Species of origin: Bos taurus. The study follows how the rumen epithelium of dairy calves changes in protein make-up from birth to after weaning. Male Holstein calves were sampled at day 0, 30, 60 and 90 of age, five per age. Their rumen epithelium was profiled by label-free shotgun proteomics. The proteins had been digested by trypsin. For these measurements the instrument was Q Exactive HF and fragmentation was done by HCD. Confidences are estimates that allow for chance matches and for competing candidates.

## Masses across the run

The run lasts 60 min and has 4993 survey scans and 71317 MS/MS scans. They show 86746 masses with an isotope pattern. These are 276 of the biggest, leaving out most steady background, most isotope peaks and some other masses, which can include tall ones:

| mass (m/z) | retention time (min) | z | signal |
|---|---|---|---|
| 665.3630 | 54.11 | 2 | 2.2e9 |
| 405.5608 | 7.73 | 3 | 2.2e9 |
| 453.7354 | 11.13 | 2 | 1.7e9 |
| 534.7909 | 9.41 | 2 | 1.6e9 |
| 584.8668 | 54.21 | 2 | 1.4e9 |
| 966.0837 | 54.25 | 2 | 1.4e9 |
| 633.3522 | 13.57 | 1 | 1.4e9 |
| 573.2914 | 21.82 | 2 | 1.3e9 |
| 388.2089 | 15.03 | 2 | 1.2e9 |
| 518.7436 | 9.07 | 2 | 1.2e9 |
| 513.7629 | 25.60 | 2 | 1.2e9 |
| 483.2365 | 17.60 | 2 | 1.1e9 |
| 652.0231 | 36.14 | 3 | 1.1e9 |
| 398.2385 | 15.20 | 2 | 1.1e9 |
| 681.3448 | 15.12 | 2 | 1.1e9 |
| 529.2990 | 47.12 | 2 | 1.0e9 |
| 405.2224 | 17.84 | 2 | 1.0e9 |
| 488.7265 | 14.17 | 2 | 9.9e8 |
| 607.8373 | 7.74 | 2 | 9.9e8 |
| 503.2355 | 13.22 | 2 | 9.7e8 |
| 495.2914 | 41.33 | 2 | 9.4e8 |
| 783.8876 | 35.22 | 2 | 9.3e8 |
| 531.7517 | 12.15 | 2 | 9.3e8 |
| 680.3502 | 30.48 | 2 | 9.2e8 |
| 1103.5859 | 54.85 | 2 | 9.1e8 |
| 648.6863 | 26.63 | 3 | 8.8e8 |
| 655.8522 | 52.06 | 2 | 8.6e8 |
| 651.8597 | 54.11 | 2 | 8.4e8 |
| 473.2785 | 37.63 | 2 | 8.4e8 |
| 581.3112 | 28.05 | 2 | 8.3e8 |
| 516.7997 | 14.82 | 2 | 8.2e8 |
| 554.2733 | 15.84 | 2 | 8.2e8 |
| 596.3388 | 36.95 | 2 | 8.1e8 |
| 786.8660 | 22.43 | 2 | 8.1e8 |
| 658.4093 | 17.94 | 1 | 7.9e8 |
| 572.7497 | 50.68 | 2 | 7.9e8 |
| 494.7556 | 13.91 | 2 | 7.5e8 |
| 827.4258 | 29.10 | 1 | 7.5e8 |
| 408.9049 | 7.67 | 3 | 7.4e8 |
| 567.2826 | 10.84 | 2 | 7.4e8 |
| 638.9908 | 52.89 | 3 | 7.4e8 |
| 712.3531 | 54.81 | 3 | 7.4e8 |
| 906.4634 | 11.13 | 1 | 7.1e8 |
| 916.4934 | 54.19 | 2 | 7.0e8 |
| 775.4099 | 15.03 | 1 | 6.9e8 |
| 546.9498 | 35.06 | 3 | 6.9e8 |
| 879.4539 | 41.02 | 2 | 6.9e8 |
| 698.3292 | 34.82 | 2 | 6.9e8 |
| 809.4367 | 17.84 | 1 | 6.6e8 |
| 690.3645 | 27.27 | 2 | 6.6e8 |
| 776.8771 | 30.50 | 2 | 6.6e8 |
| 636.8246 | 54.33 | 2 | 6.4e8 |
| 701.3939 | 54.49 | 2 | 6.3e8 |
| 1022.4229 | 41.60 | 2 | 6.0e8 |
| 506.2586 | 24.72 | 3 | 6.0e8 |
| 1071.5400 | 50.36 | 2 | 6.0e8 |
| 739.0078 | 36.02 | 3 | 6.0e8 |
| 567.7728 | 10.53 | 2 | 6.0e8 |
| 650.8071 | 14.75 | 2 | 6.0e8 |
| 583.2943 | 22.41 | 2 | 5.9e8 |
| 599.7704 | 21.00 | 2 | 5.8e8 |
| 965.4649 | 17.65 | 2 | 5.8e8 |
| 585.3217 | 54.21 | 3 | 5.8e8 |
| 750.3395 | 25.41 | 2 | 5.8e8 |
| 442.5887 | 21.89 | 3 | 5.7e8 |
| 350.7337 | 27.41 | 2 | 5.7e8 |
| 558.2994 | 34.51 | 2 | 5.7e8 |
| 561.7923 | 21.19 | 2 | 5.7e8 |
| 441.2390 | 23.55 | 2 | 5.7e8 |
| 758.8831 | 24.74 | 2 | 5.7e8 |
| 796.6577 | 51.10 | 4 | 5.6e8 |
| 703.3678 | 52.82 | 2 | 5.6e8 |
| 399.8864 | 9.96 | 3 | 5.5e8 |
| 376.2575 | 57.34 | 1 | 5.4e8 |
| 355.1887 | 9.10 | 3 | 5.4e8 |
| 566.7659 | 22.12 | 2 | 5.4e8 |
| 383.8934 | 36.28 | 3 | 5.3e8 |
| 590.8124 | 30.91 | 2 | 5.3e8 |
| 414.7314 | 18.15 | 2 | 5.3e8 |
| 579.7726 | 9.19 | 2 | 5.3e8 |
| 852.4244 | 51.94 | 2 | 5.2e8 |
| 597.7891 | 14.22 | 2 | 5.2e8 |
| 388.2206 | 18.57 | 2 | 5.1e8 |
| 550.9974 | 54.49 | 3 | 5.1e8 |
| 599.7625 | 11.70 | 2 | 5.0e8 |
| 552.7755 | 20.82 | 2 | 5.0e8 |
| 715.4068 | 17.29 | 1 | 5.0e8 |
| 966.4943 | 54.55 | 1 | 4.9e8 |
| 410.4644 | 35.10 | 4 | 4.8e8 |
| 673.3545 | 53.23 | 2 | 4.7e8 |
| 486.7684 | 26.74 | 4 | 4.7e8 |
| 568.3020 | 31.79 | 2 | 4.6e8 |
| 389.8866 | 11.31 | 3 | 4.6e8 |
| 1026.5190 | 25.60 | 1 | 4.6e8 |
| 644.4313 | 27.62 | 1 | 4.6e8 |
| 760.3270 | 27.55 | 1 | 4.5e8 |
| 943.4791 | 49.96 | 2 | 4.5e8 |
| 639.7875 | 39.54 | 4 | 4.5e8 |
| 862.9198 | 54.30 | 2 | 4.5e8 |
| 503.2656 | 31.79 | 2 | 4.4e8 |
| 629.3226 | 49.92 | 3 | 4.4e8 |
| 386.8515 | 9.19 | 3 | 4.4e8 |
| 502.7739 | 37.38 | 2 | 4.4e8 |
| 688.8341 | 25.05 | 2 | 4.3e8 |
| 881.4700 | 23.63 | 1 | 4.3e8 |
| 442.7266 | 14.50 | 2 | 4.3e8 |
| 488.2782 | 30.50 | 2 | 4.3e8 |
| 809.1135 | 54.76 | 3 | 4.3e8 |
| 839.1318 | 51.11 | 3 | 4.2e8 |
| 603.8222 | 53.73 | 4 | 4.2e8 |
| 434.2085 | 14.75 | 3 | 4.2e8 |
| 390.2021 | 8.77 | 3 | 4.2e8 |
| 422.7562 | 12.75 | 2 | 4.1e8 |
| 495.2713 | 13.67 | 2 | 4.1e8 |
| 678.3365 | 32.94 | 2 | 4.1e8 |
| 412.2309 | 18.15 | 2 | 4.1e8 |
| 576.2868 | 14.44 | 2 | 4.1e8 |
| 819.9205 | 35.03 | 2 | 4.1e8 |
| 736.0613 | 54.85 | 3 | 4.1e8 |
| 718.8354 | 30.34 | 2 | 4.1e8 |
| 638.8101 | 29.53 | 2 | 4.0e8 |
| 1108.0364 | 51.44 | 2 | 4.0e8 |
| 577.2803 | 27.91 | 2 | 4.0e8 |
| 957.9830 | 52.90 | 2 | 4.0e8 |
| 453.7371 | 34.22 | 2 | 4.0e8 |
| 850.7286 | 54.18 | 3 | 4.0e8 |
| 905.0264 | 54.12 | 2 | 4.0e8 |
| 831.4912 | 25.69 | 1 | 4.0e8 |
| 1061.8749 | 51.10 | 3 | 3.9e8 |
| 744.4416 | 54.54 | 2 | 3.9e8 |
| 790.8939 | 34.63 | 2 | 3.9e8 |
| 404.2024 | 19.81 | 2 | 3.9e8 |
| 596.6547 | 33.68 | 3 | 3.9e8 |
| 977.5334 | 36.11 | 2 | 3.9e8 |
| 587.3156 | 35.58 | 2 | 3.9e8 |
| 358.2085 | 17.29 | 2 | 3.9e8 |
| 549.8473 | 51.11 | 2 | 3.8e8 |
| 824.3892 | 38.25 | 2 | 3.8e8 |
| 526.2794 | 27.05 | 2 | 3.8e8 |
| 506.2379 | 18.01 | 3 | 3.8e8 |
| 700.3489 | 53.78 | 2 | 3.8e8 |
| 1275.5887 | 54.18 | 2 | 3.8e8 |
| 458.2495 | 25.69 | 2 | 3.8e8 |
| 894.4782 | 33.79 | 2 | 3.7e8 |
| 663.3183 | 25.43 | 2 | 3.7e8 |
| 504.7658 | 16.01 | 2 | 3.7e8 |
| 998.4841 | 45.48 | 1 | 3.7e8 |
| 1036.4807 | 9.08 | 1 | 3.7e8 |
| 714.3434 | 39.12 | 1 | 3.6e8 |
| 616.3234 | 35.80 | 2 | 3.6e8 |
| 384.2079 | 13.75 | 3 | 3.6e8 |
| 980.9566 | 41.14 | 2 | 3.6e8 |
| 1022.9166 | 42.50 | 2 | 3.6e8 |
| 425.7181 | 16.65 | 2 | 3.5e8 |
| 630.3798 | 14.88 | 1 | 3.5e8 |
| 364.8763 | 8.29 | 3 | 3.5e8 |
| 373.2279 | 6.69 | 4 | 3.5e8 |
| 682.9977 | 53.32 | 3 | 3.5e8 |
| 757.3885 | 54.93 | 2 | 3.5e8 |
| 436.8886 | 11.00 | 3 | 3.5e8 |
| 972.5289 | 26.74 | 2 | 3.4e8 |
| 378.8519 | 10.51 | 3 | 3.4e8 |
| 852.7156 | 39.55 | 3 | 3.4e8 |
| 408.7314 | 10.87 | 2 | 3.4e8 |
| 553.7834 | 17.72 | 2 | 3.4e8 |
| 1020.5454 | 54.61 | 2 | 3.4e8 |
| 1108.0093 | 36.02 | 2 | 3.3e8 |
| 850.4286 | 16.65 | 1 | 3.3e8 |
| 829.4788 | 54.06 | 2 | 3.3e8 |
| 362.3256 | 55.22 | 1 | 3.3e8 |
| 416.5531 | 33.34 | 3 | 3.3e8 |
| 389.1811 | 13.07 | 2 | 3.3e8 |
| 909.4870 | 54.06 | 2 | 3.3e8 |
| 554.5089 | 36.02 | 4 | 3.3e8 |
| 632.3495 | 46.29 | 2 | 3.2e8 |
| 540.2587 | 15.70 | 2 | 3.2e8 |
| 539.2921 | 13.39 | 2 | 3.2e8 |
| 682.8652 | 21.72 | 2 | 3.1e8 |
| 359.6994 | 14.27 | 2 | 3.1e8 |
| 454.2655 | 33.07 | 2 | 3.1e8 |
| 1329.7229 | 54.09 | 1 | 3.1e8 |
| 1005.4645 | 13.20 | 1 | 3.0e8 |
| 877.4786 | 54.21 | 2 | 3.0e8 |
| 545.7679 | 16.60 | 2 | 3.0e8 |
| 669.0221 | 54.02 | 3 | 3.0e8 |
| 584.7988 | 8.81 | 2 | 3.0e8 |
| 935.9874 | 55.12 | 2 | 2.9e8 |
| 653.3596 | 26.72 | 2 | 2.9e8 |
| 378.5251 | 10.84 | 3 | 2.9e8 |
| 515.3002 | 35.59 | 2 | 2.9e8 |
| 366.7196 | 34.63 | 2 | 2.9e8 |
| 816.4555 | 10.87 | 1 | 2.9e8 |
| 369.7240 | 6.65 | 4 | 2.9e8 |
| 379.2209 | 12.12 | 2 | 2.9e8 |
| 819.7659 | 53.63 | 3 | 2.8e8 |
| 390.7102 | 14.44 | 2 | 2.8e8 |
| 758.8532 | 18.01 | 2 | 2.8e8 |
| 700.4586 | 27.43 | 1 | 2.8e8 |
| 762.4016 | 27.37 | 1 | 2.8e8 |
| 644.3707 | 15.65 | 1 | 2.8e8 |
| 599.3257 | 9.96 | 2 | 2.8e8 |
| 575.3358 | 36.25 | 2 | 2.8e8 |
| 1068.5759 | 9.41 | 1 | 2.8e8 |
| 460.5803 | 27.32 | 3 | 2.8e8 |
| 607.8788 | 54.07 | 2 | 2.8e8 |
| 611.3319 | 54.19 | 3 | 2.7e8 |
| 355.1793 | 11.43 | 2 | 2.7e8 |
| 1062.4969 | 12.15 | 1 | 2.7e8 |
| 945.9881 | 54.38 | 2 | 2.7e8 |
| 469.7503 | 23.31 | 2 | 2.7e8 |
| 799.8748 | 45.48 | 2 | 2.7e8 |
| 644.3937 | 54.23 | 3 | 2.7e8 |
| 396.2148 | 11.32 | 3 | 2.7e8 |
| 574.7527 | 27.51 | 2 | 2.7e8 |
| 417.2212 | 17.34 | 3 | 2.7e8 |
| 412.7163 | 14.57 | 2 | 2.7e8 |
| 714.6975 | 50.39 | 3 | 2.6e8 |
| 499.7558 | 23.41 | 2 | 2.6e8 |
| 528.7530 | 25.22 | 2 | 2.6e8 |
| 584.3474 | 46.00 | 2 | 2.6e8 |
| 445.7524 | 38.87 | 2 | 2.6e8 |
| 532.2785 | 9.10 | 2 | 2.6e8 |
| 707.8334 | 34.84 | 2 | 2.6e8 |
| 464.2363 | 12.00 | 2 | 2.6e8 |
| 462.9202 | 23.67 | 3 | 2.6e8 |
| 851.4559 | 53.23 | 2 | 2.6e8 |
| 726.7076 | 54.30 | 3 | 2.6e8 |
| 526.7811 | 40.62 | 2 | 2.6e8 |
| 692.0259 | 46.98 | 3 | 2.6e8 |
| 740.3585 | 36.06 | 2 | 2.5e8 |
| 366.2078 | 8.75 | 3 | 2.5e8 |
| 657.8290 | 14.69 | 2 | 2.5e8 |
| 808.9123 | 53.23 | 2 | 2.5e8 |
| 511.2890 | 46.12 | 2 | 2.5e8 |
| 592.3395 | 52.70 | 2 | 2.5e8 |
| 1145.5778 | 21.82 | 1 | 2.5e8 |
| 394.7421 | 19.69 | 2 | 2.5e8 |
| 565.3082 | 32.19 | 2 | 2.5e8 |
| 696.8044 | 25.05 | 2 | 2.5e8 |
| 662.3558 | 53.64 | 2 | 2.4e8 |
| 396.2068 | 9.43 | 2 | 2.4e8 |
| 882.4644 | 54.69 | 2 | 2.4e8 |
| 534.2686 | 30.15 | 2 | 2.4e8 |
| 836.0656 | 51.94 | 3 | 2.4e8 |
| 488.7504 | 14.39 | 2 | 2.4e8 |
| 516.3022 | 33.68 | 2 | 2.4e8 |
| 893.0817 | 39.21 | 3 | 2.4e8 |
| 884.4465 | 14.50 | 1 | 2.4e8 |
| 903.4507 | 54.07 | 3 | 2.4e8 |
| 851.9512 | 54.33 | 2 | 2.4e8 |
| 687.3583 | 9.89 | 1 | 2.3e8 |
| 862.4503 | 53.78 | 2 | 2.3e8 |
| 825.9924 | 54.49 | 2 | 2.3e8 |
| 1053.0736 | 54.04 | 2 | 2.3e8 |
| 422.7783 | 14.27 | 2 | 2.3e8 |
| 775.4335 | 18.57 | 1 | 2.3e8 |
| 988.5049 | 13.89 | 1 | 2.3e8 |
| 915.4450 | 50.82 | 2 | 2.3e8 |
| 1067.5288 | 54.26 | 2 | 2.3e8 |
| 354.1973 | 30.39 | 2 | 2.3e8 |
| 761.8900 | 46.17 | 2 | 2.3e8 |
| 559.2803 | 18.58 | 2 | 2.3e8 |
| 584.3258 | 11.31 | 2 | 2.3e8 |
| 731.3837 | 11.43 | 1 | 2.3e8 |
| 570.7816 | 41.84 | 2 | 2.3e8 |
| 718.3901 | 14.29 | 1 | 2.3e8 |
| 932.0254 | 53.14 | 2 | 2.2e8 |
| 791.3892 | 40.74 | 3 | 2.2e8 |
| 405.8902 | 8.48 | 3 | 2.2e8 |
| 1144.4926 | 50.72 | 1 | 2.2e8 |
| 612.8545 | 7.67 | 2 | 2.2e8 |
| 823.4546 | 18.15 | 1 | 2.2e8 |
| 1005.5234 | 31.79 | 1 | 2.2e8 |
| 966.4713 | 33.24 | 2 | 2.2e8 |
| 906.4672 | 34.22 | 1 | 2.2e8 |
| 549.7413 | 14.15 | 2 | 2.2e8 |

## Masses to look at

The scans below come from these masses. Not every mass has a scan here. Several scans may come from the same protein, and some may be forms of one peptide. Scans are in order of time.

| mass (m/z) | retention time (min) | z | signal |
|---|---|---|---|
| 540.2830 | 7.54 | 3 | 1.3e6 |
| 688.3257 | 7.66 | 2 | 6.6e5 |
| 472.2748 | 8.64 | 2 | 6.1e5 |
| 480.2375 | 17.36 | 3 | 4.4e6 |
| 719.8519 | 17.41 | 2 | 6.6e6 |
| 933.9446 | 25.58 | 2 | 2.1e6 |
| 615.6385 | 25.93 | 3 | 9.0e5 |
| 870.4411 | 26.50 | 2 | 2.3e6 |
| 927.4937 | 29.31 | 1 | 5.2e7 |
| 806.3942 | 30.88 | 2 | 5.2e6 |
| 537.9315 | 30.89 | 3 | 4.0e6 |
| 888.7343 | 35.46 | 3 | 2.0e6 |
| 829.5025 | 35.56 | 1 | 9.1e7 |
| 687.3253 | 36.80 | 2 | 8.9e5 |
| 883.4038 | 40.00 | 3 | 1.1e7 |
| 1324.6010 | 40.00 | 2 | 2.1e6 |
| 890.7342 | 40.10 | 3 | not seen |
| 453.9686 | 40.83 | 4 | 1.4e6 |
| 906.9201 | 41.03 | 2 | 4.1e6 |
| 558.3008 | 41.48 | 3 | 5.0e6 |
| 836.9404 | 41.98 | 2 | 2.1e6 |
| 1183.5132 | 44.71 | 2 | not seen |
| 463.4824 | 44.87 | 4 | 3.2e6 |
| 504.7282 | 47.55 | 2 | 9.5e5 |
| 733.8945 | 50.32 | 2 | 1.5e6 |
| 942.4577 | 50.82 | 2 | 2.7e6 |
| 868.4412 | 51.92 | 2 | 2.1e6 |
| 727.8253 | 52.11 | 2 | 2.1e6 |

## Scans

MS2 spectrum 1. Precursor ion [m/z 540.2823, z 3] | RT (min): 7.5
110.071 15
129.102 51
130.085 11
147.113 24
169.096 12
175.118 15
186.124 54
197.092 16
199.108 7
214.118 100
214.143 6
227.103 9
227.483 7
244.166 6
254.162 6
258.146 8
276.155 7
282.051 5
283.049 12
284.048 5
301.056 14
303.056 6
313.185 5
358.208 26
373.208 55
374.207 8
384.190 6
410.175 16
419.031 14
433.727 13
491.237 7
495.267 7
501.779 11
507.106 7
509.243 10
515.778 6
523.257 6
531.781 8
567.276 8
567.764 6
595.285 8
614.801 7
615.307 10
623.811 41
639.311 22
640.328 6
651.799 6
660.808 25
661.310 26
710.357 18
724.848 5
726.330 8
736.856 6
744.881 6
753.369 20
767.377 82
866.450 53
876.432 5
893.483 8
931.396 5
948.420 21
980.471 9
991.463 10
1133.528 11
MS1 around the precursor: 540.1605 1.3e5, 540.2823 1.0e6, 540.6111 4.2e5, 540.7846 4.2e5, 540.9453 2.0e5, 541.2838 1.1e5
Fragment matches: 110.071 (H immonium) | 129.102 (y1-H2O) | 130.085 (y1-NH3) | 147.113 (y1) | 258.146 (y2-H2O) | 276.155 (y2) | 373.208 (y3) | 515.778 (b9++) | 595.285 (internal PRPED) | 614.801 (b11-H2O++) | 615.307 (b11-NH3++) | 623.811 (b11++) | 651.799 (y11-H2O++) | 660.808 (y11++) | 661.310 (y11++ 13C) | 724.848 (y12++) | 726.330 (y6) | 736.856 (b13++) | 753.369 (y13++) | 893.483 (b8)
Interpretation: LGKPRPEDHTDPEK (highly likely)

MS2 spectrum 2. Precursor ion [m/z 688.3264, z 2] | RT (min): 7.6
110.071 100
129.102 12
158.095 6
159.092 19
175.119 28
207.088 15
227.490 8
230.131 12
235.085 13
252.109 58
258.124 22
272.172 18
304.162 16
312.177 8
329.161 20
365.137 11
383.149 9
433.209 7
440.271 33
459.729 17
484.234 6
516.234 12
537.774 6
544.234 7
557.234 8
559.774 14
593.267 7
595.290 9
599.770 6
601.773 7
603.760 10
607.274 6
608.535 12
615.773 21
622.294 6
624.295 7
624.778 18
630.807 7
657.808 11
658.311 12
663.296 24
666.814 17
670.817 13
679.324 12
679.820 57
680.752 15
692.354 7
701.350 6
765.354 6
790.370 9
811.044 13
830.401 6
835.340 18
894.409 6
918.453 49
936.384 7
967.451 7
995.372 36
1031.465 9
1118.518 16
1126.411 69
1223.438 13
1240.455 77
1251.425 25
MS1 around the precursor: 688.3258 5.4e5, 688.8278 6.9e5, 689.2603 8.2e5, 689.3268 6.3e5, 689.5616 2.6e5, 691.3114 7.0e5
Fragment matches: 110.071 (H immonium) | 129.102 (y1-H2O) | 159.092 (W immonium) | 230.131 (a2) | 258.124 (b2) | 329.161 (b3) | 440.271 (y3) | 459.729 (y7++) | 559.774 (y9++) | 595.290 (y10++) | 679.324 (parent-H2O++) | 679.820 (parent-NH3++) | 692.354 (y5) | 918.453 (y7) | 936.384 (b8)
Interpretation: WAAEPEHDHRK (almost certain)
Probably mixed in: HNMC[+57.0215]GDTEEER [z=2] - 175.119 (y1) | 252.109 (b2) | 304.162 (y2) | 383.149 (b3) | 663.296 (y5) | 835.340 (y7) | 995.372 (y8) | 1126.411 (y9) | 1240.455 (y10)

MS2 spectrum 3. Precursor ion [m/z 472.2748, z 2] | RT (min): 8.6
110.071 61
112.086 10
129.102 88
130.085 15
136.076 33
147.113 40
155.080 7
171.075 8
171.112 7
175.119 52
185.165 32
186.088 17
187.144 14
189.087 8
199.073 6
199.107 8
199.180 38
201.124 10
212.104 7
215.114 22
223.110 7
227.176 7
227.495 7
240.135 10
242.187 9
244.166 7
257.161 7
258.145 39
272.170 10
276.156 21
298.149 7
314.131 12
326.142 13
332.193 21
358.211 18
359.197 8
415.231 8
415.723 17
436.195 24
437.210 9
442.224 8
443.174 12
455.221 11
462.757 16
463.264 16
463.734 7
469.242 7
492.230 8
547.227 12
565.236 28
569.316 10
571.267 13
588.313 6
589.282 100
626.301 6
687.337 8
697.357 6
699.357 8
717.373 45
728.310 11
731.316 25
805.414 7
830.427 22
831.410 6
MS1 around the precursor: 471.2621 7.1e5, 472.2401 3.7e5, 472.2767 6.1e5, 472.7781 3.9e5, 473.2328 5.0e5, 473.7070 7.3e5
Fragment matches: 129.102 (y1-H2O) | 130.085 (y1-NH3) | 147.113 (y1) | 199.180 (a2) | 227.176 (b2) | 258.145 (y2-H2O) | 276.156 (y2) | 359.197 (y6++) | 443.174 (internal PTDE) | 463.264 (parent-H2O++) | 492.230 (y4) | 571.267 (y5-H2O) | 589.282 (y5) | 699.357 (y6-H2O) | 717.373 (y6)
Interpretation: ILKPTDEK (almost certain)

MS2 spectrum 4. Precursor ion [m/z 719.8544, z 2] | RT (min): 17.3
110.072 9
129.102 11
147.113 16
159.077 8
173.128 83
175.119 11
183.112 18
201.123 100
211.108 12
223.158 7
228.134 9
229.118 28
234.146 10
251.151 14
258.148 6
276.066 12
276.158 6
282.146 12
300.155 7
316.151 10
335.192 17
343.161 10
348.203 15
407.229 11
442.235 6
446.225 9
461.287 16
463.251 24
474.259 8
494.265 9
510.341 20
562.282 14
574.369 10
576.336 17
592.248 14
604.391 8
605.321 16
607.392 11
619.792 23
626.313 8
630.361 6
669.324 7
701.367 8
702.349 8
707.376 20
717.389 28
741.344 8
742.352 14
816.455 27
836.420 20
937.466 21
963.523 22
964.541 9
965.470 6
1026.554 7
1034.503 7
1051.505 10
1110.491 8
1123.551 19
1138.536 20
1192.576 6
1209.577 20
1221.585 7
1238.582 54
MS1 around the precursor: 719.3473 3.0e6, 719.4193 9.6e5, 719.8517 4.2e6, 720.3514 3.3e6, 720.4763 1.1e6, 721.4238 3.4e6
Fragment matches: 129.102 (y1-H2O) | 147.113 (y1) | 173.128 (a2) | 183.112 (b2-H2O) | 201.123 (b2) | 258.148 (y2-H2O) | 276.066 (internal DC[+57.0215]) | 276.158 (y2) | 316.151 (b3) | 474.259 (y4) | 562.282 (y9++) | 619.792 (y10++) | 630.361 (y5) | 669.324 (y11++) | 717.389 (y6) | 816.455 (y7) | 963.523 (y8) | 1123.551 (y9) | 1238.582 (y10)
Interpretation: TVDC[+57.0215]FVSRPTEK (almost certain)
Probably mixed in: EVASNTEMIQTSK [z=2] - 229.118 (b2) | 234.146 (y2) | 300.155 (b3) | 335.192 (y3) | 463.251 (y4) | 576.336 (y5) | 707.376 (y6) | 836.420 (y7) | 937.466 (y8) | 1051.505 (y9) | 1138.536 (y10) | 1209.577 (y11)

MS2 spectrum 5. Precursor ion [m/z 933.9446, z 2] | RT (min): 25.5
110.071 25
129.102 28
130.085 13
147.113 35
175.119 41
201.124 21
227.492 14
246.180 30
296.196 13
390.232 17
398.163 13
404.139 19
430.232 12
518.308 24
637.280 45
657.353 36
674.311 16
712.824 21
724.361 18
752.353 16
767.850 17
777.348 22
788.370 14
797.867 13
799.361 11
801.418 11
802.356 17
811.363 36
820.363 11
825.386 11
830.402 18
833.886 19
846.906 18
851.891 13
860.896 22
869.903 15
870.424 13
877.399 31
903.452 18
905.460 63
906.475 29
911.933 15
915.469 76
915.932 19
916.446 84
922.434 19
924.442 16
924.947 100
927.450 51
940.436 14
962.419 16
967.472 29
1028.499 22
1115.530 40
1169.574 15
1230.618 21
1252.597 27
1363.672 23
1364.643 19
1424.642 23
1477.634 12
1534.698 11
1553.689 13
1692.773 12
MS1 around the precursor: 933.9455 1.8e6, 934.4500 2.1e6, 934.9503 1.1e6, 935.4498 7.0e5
Fragment matches: -
Interpretation: none found

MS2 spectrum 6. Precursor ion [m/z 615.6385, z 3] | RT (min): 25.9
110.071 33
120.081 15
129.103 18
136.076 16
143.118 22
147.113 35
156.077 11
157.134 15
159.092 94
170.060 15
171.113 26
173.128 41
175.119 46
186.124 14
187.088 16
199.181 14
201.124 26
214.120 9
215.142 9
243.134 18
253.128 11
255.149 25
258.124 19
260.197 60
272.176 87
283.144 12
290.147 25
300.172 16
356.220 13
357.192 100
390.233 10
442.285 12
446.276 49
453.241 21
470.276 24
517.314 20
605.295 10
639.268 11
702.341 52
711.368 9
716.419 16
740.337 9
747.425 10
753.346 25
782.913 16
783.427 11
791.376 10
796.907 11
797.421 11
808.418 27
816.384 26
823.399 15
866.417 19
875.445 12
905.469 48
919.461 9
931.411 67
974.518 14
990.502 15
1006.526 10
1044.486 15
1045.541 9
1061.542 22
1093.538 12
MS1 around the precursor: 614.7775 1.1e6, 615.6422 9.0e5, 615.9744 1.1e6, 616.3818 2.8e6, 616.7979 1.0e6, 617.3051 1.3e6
Fragment matches: 110.071 (H immonium) | 129.103 (y1-H2O) | 136.076 (Y immonium) | 147.113 (y1) | 173.128 (a2) | 201.124 (b2) | 390.233 (y4) | 453.241 (y9++) | 711.368 (y7) | 791.376 (b16-H2O++) | 808.418 (y8) | 866.417 (y17++) | 905.469 (y9) | 1006.526 (y10) | 1093.538 (y11)
Interpretation: LSLEGDHSTPPSAYGSVK (almost certain)

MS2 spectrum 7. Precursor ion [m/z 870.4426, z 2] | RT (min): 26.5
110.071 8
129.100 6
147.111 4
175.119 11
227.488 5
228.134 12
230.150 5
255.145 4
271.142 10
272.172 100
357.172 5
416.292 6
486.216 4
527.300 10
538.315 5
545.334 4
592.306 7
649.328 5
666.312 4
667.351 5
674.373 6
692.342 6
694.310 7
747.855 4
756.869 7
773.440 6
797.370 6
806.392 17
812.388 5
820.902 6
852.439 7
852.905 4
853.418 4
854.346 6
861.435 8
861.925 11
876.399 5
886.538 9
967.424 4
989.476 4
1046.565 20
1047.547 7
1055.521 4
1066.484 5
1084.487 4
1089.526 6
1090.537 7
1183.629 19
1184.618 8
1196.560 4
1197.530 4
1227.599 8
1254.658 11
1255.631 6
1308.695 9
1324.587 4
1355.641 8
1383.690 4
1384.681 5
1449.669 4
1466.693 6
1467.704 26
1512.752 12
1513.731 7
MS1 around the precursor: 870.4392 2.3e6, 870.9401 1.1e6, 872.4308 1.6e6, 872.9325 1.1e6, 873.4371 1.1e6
Fragment matches: 110.071 (H immonium) | 129.100 (y1-H2O) | 147.111 (y1) | 228.134 (b2) | 357.172 (b3) | 416.292 (y3) | 486.216 (b4) | 545.334 (y4) | 592.306 (y9++) | 666.312 (a6) | 674.373 (y5) | 692.342 (y11++) | 694.310 (b6) | 747.855 (y12-H2O++) | 756.869 (y12++) | 773.440 (y6) | 797.370 (b13++) | 812.388 (y13-NH3++) | 820.902 (y13++) | 854.346 (b7) | 861.435 (parent-H2O++) | 861.925 (parent-NH3++) | 886.538 (y7) | 967.424 (b8) | 1046.565 (y8) | 1066.484 (b9) | 1183.629 (y9) | 1254.658 (y10) | 1324.587 (b11) | 1383.690 (y11) | 1512.752 (y12)
Interpretation: VQEEAHC[+57.0215]LVEELRK (almost certain)

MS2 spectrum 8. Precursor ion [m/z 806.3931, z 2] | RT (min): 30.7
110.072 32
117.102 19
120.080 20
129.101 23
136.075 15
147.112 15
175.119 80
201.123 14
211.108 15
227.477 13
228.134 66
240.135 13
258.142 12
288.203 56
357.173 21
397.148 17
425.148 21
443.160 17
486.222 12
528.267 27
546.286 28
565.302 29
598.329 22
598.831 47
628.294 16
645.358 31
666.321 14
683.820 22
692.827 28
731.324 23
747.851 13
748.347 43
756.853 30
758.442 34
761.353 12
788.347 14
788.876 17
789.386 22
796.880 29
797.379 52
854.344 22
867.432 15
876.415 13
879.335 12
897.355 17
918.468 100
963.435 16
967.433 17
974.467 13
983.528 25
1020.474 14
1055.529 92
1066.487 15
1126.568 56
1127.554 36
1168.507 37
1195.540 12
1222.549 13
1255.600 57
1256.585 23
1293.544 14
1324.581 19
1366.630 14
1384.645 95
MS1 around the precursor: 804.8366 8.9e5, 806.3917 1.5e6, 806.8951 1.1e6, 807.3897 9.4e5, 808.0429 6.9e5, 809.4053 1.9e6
Relative to scan 7, the neutral mass is about 128.10 Da lighter. Recurring here: that scan's b2, b3, b4, b7, b8, b9 and b11. Moved by the same mass, divided by the ion's charge: that scan's y5 to 546.286 (y4 here), y7 to 758.442 (y6 here), y8 to 918.468 (y7 here), y9 to 1055.529 (y8 here), y9++ to 528.267 (y8++ here).
Fragment matches: 110.072 (H immonium) | 175.119 (y1) | 211.108 (b2-NH3) | 228.134 (b2) | 288.203 (y2) | 357.173 (b3) | 486.222 (b4) | 528.267 (y8++) | 546.286 (y4) | 645.358 (y5) | 683.820 (y11-H2O++) | 692.827 (y11++) | 747.851 (y12-H2O++) | 748.347 (y12-NH3++) | 756.853 (y12++) | 758.442 (y6) | 797.379 (parent-H2O++) | 854.344 (b7) | 918.468 (y7) | 967.433 (b8) | 1055.529 (y8) | 1066.487 (b9) | 1126.568 (y9) | 1195.540 (b10) | 1255.600 (y10) | 1324.581 (b11) | 1366.630 (y11-H2O) | 1384.645 (y11)
Interpretation: VQEEAHC[+57.0215]LVEELR (almost certain)

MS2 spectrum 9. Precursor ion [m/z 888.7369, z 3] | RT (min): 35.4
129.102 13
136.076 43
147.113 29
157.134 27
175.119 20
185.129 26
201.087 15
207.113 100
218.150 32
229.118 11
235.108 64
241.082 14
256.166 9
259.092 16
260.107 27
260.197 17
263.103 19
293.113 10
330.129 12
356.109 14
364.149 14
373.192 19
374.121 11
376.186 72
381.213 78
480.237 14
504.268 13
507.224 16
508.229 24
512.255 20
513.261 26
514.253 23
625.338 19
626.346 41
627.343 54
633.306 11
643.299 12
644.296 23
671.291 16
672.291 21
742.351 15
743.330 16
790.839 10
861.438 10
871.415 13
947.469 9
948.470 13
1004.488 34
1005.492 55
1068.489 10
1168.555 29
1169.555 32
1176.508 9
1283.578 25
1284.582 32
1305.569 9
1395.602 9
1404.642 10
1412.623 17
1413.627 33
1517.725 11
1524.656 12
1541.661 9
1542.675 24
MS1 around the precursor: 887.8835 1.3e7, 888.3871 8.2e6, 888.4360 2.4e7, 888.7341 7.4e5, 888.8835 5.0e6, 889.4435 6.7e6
Fragment matches: 129.102 (y1-H2O) | 147.113 (y1) | 157.134 (a2) | 185.129 (b2) | 256.166 (b3) | 514.253 (b5) | 742.351 (b7) | 790.839 (y14++) | 1068.489 (y9)
Interpretation: ALAEEVEVQDGPNEDGEM[+15.9949]FMRPGK (about even) or ALAEEVEVQDGPNEDGEMFM[+15.9949]RPGK (about even)
Positional isomers that this scan does not fully resolve.
Probably mixed in: AYEEDYGSNLEEDIK [z=2] - 235.108 (b2) | 260.197 (y2) | 364.149 (b3) | 504.268 (y4) | 633.306 (y5) | 947.469 (y8) | 1004.488 (y9)

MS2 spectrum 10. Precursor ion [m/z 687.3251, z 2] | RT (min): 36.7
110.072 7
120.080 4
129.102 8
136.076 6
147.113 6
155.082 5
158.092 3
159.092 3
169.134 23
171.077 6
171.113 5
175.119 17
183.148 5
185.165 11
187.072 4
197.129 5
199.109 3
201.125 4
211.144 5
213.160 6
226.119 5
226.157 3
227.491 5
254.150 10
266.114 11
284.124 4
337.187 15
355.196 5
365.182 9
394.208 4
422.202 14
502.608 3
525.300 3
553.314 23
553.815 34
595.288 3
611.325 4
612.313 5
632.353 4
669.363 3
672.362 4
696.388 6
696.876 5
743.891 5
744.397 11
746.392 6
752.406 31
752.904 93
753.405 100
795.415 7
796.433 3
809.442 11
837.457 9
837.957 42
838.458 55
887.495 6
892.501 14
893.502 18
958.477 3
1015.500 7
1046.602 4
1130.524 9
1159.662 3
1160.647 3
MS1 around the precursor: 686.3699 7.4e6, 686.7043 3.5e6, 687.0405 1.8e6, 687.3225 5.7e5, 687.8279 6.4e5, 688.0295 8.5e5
Fragment matches: 136.076 (Y immonium) | 158.092 (y1-NH3) | 159.092 (W immonium) | 175.119 (y1) | 226.119 (b2-H2O) | 632.353 (y5) | 795.415 (y6) | 958.477 (y7) | 1015.500 (y8) | 1130.524 (y9)
Interpretation: DKDGYYWITGR (highly likely)

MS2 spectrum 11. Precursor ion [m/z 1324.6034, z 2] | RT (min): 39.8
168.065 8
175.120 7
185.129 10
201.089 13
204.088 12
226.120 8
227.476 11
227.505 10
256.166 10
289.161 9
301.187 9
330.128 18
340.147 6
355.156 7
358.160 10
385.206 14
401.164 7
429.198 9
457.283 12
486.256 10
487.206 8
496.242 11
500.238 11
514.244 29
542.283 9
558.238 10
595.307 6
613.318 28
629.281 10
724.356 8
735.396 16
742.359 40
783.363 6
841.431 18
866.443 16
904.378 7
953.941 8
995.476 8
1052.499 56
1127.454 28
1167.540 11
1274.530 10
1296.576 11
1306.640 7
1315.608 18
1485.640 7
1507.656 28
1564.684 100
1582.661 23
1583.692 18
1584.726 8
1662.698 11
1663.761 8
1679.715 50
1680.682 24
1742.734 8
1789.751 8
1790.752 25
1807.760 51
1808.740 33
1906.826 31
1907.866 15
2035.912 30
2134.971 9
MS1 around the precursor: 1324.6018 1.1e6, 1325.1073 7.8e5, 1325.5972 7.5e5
Fragment matches: 185.129 (b2) | 256.166 (b3) | 301.187 (y3) | 330.128 (internal AEE) | 340.147 (internal EEV-H2O) | 358.160 (internal EEV) | 385.206 (b4) | 429.198 (internal AEEV) | 457.283 (y4) | 486.256 (a5) | 487.206 (internal EEVE) | 496.242 (b5-H2O) | 514.244 (b5) | 595.307 (b6-H2O) | 613.318 (b6) | 724.356 (b7-H2O) | 735.396 (y6) | 742.359 (b7) | 841.431 (b8) | 866.443 (y7) | 904.378 (y16++) | 953.941 (y17++) | 995.476 (y8) | 1052.499 (y9) | 1167.540 (y10) | 1296.576 (y11) | 1315.608 (parent-H2O++) | 1507.656 (y13) | 1564.684 (y14) | 1662.698 (y15-NH3) | 1679.715 (y15) | 1789.751 (y16-H2O) | 1790.752 (y16-NH3) | 1807.760 (y16) | 1906.826 (y17) | 2035.912 (y18) | 2134.971 (y19)
Interpretation: ALAEEVEVQDGPNEDGEMFMRPGK (almost certain)

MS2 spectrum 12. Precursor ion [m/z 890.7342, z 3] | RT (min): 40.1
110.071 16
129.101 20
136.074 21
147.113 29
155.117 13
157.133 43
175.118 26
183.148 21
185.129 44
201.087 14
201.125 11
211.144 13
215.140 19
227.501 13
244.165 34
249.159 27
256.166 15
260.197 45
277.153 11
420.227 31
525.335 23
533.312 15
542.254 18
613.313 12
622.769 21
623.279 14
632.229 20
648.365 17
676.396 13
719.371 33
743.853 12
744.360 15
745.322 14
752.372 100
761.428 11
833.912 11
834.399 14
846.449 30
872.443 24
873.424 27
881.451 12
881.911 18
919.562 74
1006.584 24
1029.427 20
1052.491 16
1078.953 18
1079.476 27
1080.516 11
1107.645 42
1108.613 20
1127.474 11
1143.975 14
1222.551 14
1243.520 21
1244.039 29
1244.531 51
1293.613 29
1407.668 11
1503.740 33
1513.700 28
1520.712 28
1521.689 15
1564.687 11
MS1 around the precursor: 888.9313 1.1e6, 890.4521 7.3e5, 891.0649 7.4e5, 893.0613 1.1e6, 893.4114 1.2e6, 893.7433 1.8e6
Fragment matches: 129.101 (y1-H2O) | 147.113 (y1) | 157.133 (a2) | 185.129 (b2) | 256.166 (b3) | 613.313 (b6) | 745.322 (y13-H2O++) | 1029.427 (y18++) | 1052.491 (y9) | 1078.953 (y19++) | 1243.520 (y22++) | 1564.687 (y14)
Interpretation: ALAEEVEVQDGPNEDGEMFMRPGK plus a sodium ion in place of a proton (+21.982 Da), site not determined (about even)

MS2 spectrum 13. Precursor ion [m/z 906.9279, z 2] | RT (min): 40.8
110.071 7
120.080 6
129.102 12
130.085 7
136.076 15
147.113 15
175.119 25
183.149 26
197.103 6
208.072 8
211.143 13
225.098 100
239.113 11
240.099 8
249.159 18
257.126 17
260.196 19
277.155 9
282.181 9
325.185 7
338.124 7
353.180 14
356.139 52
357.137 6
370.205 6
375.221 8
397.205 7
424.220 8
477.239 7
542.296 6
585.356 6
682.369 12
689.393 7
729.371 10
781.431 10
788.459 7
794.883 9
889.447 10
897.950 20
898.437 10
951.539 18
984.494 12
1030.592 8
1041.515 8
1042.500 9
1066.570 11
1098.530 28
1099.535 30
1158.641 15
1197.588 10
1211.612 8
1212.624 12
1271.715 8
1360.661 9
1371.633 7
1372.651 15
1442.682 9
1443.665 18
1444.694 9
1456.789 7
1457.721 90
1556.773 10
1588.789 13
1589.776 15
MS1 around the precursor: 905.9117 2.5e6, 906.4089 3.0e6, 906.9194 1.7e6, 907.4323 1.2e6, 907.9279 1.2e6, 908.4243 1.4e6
Fragment matches: 110.071 (H immonium) | 136.076 (Y immonium) | 175.119 (y1) | 197.103 (a2) | 225.098 (b2) | 338.124 (b3-H2O) | 356.139 (b3) | 682.369 (y5) | 729.371 (y12++) | 781.431 (y6) | 794.883 (y13++) | 951.539 (y8) | 1066.570 (y9) | 1360.661 (y11) | 1457.721 (y12)
Interpretation: SHMPYMDAVVHEIQR (almost certain)
Probably mixed in: QQIAC[+57.0215]IGGPPNIC[+57.0215]LDR [z=2] - 257.126 (b2) | 984.494 (y8) | 1041.515 (y9) | 1098.530 (y10) | 1211.612 (y11) | 1442.682 (y13)

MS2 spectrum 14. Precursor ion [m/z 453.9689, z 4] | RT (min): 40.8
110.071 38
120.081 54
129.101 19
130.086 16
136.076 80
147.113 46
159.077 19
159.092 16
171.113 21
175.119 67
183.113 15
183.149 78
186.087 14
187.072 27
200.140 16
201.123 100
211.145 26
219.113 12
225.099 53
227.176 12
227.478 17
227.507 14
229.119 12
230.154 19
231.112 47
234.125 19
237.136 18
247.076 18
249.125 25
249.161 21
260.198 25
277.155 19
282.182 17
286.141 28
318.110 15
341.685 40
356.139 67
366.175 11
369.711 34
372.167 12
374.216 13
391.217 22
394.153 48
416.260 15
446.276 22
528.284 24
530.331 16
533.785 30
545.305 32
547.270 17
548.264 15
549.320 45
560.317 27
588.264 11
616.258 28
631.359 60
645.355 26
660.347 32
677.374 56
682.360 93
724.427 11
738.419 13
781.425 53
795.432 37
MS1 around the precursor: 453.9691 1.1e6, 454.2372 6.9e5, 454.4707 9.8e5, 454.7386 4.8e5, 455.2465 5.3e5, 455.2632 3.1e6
Same neutral mass as scan 13, at another charge and at about the same time. Recurring here: that scan's b2, b3, y1, y5 and y6.
Fragment matches: 110.071 (H immonium) | 136.076 (Y immonium) | 175.119 (y1) | 225.099 (b2) | 286.141 (internal DAV) | 318.110 (internal MDA) | 341.685 (y5++) | 356.139 (b3) | 366.175 (internal VHE) | 391.217 (y6++) | 416.260 (y3) | 528.284 (y4-NH3) | 533.785 (y9++) | 545.305 (y4) | 588.264 (a5) | 616.258 (b5) | 682.360 (y5) | 781.425 (y6)
Interpretation: SHMPYMDAVVHEIQR (almost certain)

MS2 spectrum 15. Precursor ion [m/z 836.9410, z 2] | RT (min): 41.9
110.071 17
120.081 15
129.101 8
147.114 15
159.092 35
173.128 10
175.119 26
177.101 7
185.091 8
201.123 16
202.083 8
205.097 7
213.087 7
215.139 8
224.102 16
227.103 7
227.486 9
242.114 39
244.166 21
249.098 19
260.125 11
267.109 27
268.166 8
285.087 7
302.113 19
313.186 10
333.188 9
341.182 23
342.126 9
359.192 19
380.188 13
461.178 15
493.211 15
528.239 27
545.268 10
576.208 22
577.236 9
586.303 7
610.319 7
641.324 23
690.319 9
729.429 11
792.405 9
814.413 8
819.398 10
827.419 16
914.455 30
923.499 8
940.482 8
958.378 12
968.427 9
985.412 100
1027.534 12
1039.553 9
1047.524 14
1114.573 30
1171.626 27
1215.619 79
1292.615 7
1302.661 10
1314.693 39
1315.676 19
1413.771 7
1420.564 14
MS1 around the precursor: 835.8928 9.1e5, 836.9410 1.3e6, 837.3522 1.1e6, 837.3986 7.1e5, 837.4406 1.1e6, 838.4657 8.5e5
Fragment matches: 110.071 (H immonium) | 129.101 (y1-H2O) | 147.114 (y1) | 242.114 (b3-H2O) | 260.125 (b3) | 341.182 (b4-H2O) | 359.192 (b4) | 528.239 (y4) | 641.324 (y5) | 827.419 (y7) | 914.455 (y8) | 1027.534 (y9) | 1114.573 (y10) | 1215.619 (y11) | 1314.693 (y12) | 1413.771 (y13)
Interpretation: GTTVVTSLSSVLHDEK (almost certain)

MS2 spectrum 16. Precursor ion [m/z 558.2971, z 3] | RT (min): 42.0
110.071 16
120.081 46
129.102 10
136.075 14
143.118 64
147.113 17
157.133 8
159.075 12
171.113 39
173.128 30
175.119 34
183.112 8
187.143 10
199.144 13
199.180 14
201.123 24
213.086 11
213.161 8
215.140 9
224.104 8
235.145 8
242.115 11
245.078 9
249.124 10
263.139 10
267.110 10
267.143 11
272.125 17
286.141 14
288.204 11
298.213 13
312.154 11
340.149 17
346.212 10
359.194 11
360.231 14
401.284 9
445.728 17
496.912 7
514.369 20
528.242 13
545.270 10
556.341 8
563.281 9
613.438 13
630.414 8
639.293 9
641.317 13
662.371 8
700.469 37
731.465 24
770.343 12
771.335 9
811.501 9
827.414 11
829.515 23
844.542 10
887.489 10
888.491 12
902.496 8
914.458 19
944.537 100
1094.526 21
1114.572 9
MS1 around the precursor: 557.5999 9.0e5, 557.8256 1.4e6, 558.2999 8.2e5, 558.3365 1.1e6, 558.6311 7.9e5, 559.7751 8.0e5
The same neutral mass as scan 15, in a different charge state and at about the same time. Shared peaks include that scan's b4, y1, y4, y5, y7, y8 and y10.
Fragment matches: 110.071 (H immonium) | 129.102 (y1-H2O) | 147.113 (y1) | 159.075 (b2) | 242.115 (b3-H2O) | 359.194 (b4) | 528.242 (y4) | 641.317 (y5) | 827.414 (y7) | 914.458 (y8) | 1114.572 (y10)
Interpretation: GTTVVTSLSSVLHDEK (highly likely)

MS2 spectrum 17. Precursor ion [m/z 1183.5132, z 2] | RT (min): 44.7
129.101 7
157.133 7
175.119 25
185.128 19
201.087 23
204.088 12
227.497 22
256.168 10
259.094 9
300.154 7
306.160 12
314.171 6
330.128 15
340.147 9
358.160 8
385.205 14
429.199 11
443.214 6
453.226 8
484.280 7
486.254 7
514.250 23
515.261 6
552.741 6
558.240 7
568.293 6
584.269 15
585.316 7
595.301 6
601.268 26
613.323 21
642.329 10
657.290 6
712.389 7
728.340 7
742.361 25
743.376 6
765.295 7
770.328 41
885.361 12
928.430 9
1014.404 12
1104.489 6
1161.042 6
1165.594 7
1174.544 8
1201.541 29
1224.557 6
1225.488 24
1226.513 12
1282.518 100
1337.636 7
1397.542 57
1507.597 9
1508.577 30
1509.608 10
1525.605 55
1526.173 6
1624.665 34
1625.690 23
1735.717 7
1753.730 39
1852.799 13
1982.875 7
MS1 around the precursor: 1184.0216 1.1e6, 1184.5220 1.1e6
Against scan 11, this peptide measures about 282.18 Da lighter. The peaks in common include scan 11's b2, b3, b4, b5, b6 and b7. Moved by the same mass: that scan's y6 to 453.226 (y3 here), y7 to 584.269 (y4 here), y9 to 770.328 (y6 here), y10 to 885.361 (y7 here), y11 to 1014.404 (y8 here).
Fragment matches: 157.133 (a2) | 175.119 (y1) | 185.128 (b2) | 201.087 (internal AE) | 256.168 (b3) | 259.094 (internal EE) | 306.160 (y2) | 314.171 (internal LAE) | 330.128 (internal AEE) | 358.160 (internal EEV) | 385.205 (b4) | 429.199 (internal AEEV) | 443.214 (internal LAEE) | 453.226 (y3) | 486.254 (a5) | 514.250 (b5) | 584.269 (y4) | 595.301 (b6-H2O) | 613.323 (b6) | 742.361 (b7) | 770.328 (y6) | 885.361 (y7) | 1014.404 (y8) | 1225.488 (y10) | 1282.518 (y11) | 1397.542 (y12) | 1507.597 (y13-H2O) | 1508.577 (y13-NH3) | 1525.605 (y13) | 1624.665 (y14) | 1735.717 (y15-H2O) | 1753.730 (y15) | 1852.799 (y16)
Interpretation: ALAEEVEVQDGPNEDGEMFMR (almost certain)

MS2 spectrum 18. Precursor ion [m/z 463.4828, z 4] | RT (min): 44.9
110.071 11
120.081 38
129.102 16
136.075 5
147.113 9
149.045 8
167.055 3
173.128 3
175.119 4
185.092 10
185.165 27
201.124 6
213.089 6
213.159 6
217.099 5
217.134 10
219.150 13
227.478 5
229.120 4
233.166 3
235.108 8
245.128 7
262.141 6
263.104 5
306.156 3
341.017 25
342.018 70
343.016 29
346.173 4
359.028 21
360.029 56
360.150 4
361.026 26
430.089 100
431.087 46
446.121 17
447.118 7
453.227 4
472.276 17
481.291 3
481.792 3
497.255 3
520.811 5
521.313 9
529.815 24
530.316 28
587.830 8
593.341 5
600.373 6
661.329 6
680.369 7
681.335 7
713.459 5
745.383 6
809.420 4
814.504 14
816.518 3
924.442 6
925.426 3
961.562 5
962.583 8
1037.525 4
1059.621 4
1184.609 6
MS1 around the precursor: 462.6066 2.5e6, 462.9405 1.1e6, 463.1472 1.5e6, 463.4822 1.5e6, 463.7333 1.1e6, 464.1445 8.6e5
Fragment matches: 110.071 (H immonium) | 120.081 (F immonium) | 129.102 (y1-H2O) | 147.113 (y1) | 219.150 (a2) | 497.255 (y13+++) | 593.341 (y5) | 661.329 (y11++) | 680.369 (y6) | 745.383 (y13++) | 809.420 (y7) | 924.442 (y8) | 1037.525 (y9) | 1184.609 (y10)
Interpretation: VFDPAHFLDESGNFKK (highly likely)
Probably mixed in: VLDPFTIKPLDK [z=3] - 213.159 (b2) | 262.141 (y2) | 472.276 (y4) | 600.373 (y5) | 713.459 (y6) | 814.504 (y7)

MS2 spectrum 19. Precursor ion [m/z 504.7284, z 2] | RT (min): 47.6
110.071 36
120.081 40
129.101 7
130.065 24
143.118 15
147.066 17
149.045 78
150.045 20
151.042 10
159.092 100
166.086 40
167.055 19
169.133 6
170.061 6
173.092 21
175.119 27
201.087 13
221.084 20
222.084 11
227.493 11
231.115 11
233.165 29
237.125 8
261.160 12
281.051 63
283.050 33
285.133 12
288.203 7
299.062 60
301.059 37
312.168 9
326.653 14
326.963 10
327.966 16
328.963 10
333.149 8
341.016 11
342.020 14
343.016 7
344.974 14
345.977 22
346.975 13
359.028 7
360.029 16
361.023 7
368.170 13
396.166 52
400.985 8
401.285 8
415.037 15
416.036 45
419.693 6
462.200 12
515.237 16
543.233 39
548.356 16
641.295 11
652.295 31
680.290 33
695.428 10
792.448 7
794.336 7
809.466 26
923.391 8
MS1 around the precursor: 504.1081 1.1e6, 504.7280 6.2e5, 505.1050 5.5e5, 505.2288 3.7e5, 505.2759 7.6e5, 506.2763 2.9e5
Fragment matches: 120.081 (F immonium) | 166.086 (y1) | 237.125 (y2) | 368.170 (y3) | 515.237 (y4) | 641.295 (b5)
Interpretation: KSDYFMAF (about even)

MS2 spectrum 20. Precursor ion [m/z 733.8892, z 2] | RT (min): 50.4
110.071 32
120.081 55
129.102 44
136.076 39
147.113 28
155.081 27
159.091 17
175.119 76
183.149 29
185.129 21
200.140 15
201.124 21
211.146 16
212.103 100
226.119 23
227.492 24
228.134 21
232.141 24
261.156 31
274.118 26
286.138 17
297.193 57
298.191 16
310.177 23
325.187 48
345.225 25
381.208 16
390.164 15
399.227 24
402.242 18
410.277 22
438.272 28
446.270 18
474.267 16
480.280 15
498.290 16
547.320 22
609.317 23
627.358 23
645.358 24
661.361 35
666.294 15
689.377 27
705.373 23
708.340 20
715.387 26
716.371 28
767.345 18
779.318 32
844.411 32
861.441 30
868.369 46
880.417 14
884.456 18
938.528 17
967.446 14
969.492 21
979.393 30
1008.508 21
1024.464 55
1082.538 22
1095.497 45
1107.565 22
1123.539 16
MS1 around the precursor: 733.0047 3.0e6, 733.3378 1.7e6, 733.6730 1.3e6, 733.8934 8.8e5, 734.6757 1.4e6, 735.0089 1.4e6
Fragment matches: 110.071 (H immonium) | 129.102 (y1-H2O) | 147.113 (y1) | 159.091 (W immonium) | 261.156 (y2) | 274.118 (a2) | 474.267 (y5) | 666.294 (b6) | 767.345 (b7) | 880.417 (b8) | 938.528 (y9) | 1107.565 (b11)
Interpretation: DWGGLHTILGGVNK (highly likely)

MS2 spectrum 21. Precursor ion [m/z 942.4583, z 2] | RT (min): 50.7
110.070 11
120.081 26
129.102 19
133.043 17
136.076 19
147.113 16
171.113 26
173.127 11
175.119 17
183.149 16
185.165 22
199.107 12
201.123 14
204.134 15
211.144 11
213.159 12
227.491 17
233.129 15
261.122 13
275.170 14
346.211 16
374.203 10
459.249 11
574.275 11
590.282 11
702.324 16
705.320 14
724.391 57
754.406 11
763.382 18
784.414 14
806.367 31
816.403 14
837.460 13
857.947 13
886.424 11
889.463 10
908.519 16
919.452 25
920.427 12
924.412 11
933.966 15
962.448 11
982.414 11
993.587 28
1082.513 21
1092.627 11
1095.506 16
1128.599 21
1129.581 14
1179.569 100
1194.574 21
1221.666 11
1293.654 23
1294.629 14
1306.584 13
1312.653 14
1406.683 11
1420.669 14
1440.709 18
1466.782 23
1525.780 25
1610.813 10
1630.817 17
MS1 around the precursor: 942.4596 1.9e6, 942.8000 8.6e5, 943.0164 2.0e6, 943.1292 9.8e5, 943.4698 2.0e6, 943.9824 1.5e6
Fragment matches: 120.081 (F immonium) | 129.102 (y1-H2O) | 133.043 (C(cam) immonium) | 136.076 (Y immonium) | 147.113 (y1) | 171.113 (a2) | 199.107 (b2) | 763.382 (y13++) | 886.424 (y7) | 1525.780 (y13)
Interpretation: TPC[+57.0215]PGPFLQYNFDVTK (highly likely)

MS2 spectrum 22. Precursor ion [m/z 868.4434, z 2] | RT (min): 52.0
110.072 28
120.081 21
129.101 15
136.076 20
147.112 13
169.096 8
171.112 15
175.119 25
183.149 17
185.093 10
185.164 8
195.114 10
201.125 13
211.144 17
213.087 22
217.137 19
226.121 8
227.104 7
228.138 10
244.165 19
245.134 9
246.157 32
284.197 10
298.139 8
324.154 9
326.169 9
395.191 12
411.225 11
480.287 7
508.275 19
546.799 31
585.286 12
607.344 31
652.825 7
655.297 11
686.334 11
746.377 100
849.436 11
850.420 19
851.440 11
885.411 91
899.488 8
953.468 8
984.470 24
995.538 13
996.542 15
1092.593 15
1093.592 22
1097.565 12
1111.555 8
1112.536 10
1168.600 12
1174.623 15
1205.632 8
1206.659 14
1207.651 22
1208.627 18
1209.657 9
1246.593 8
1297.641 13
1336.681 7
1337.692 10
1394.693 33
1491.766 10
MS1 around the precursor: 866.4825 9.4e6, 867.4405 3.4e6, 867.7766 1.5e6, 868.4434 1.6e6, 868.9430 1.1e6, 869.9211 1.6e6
Fragment matches: 136.076 (Y immonium) | 175.119 (y1) | 217.137 (a2) | 245.134 (b2) | 246.157 (y2) | 284.197 (internal ALV) | 298.139 (internal PEA) | 324.154 (internal PPE) | 395.191 (internal PPEA) | 411.225 (internal PEAL) | 508.275 (internal PPEAL) | 607.344 (internal PPEALV) | 746.377 (y13++) | 885.411 (y7) | 984.470 (y8) | 1093.592 (b10-H2O) | 1097.565 (y9) | 1168.600 (y10) | 1297.641 (y11) | 1394.693 (y12) | 1491.766 (y13)
Interpretation: MLPPEALVPYYTDAR (almost certain)

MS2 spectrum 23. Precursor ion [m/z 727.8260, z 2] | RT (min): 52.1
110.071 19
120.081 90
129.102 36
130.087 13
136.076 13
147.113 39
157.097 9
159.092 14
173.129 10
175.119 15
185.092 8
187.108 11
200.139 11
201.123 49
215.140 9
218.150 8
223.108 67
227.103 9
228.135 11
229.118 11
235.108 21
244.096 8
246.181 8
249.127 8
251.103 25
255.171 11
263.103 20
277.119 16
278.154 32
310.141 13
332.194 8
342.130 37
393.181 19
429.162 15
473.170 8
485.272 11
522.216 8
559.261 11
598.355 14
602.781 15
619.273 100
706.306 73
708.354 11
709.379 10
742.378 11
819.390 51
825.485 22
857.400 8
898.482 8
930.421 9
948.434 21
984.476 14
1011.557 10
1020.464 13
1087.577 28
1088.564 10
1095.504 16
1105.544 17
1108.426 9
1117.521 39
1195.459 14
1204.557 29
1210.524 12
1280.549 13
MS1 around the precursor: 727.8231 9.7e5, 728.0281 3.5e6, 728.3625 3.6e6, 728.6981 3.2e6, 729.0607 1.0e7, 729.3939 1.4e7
Fragment matches: 129.102 (y1-H2O) | 130.087 (y1-NH3) | 136.076 (Y immonium) | 147.113 (y1) | 223.108 (a2) | 251.103 (b2) | 310.141 (a3) | 559.261 (y9++) | 602.781 (y10++) | 742.378 (y6) | 857.400 (y7) | 1020.464 (y8) | 1108.426 (b9) | 1117.521 (y9) | 1195.459 (b10) | 1204.557 (y10)
Interpretation: SYSPYDMLESIK with a sodium ion in place of a proton (+21.982 Da); the site is not settled (highly likely)

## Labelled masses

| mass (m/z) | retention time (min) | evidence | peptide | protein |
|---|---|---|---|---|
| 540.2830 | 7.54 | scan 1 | LGKPRPEDHTDPEK | MIA3 |
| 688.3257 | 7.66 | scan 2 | WAAEPEHDHRK | CYC1 |
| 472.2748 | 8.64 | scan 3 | ILKPTDEK | MRPL15 |
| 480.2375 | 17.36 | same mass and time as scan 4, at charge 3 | TVDC[+57.0215]FVSRPTEK | GJB2 (or a close relative) |
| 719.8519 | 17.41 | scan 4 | TVDC[+57.0215]FVSRPTEK | GJB2 (or a close relative) |
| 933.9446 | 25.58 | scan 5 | unlabelled | - |
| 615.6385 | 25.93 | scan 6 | LSLEGDHSTPPSAYGSVK | ANXA2 |
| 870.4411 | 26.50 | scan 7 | VQEEAHC[+57.0215]LVEELRK | CYP2C90 |
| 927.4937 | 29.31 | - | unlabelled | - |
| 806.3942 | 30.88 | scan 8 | VQEEAHC[+57.0215]LVEELR | CYP2C90 |
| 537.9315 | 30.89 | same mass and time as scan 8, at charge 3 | VQEEAHC[+57.0215]LVEELR | CYP2C90 |
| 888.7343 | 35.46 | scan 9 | ALAEEVEVQDGPNEDGEM[+15.9949]FMRPGK (site uncertain) | CYC1 |
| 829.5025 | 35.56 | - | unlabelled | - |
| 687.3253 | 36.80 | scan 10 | DKDGYYWITGR | ACSS2 |
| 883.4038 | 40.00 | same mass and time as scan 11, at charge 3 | ALAEEVEVQDGPNEDGEMFMRPGK | CYC1 |
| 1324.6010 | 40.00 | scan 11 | ALAEEVEVQDGPNEDGEMFMRPGK | CYC1 |
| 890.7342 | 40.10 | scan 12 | ALAEEVEVQDGPNEDGEMFMRPGK plus a sodium ion in place of a proton (+21.982 Da), site not determined (only a guess) | CYC1, if the peptide is right |
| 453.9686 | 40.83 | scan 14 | SHMPYMDAVVHEIQR | CYP2C90 |
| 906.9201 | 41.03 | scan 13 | SHMPYMDAVVHEIQR | CYP2C90 |
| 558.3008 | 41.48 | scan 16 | GTTVVTSLSSVLHDEK | CYP2C90 |
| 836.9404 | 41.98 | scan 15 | GTTVVTSLSSVLHDEK | CYP2C90 |
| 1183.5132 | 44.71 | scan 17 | ALAEEVEVQDGPNEDGEMFMR | CYC1 |
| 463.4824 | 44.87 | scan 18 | VFDPAHFLDESGNFKK | CYP2C90 |
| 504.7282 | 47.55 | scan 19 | KSDYFMAF (uncertain) | CYP2C90, if the peptide is right |
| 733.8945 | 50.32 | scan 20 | DWGGLHTILGGVNK | GJB2 |
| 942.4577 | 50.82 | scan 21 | TPC[+57.0215]PGPFLQYNFDVTK | ACSS2 |
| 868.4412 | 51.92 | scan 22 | MLPPEALVPYYTDAR | MRPL15 |
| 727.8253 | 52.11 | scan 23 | SYSPYDMLESIK and a sodium ion in place of a proton (+21.982 Da), position not fixed by the fragments | ANXA2 |

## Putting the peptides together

- Scans 2, 9, 11 and 17: 3 peptides of Cytochrome c1, heme protein, mitochondrial (CYC1, P00125). These scans cover residues 147-170 and 276-286 of its 325 residues. Scan 12 may belong here too.
- Scans 3 and 22: 2 peptides of Large ribosomal subunit protein uL15m (MRPL15, Q0VC21). These scans cover residues 205-219 and 283-290 of its 297 residues.
- Scans 4 and 20: 2 peptides of Gap junction beta-2 protein (GJB2, A2VE67). These scans cover residues 2-15 and 177-188 of its 226 residues. 1 of the peptides could also come from a close relative.
- Scans 6 and 23: 2 peptides of Annexin A2 (ANXA2, P04272). These scans cover residues 11-28 and 234-245 of its 339 residues.
- Scans 7, 8, 13, 14, 15, 16 and 18: 5 peptides of unspecific monooxygenase (CYP2C90, A0AAA9TR99). These scans cover residues 145-158, 356-370, 397-412 and 419-434 of its 503 residues. Scan 19 may belong here too.
- Scans 10 and 21: 2 peptides of Propionate--CoA ligase (ACSS2, A0A3Q1MB37). These scans cover residues 151-166 and 648-658 of its 792 residues.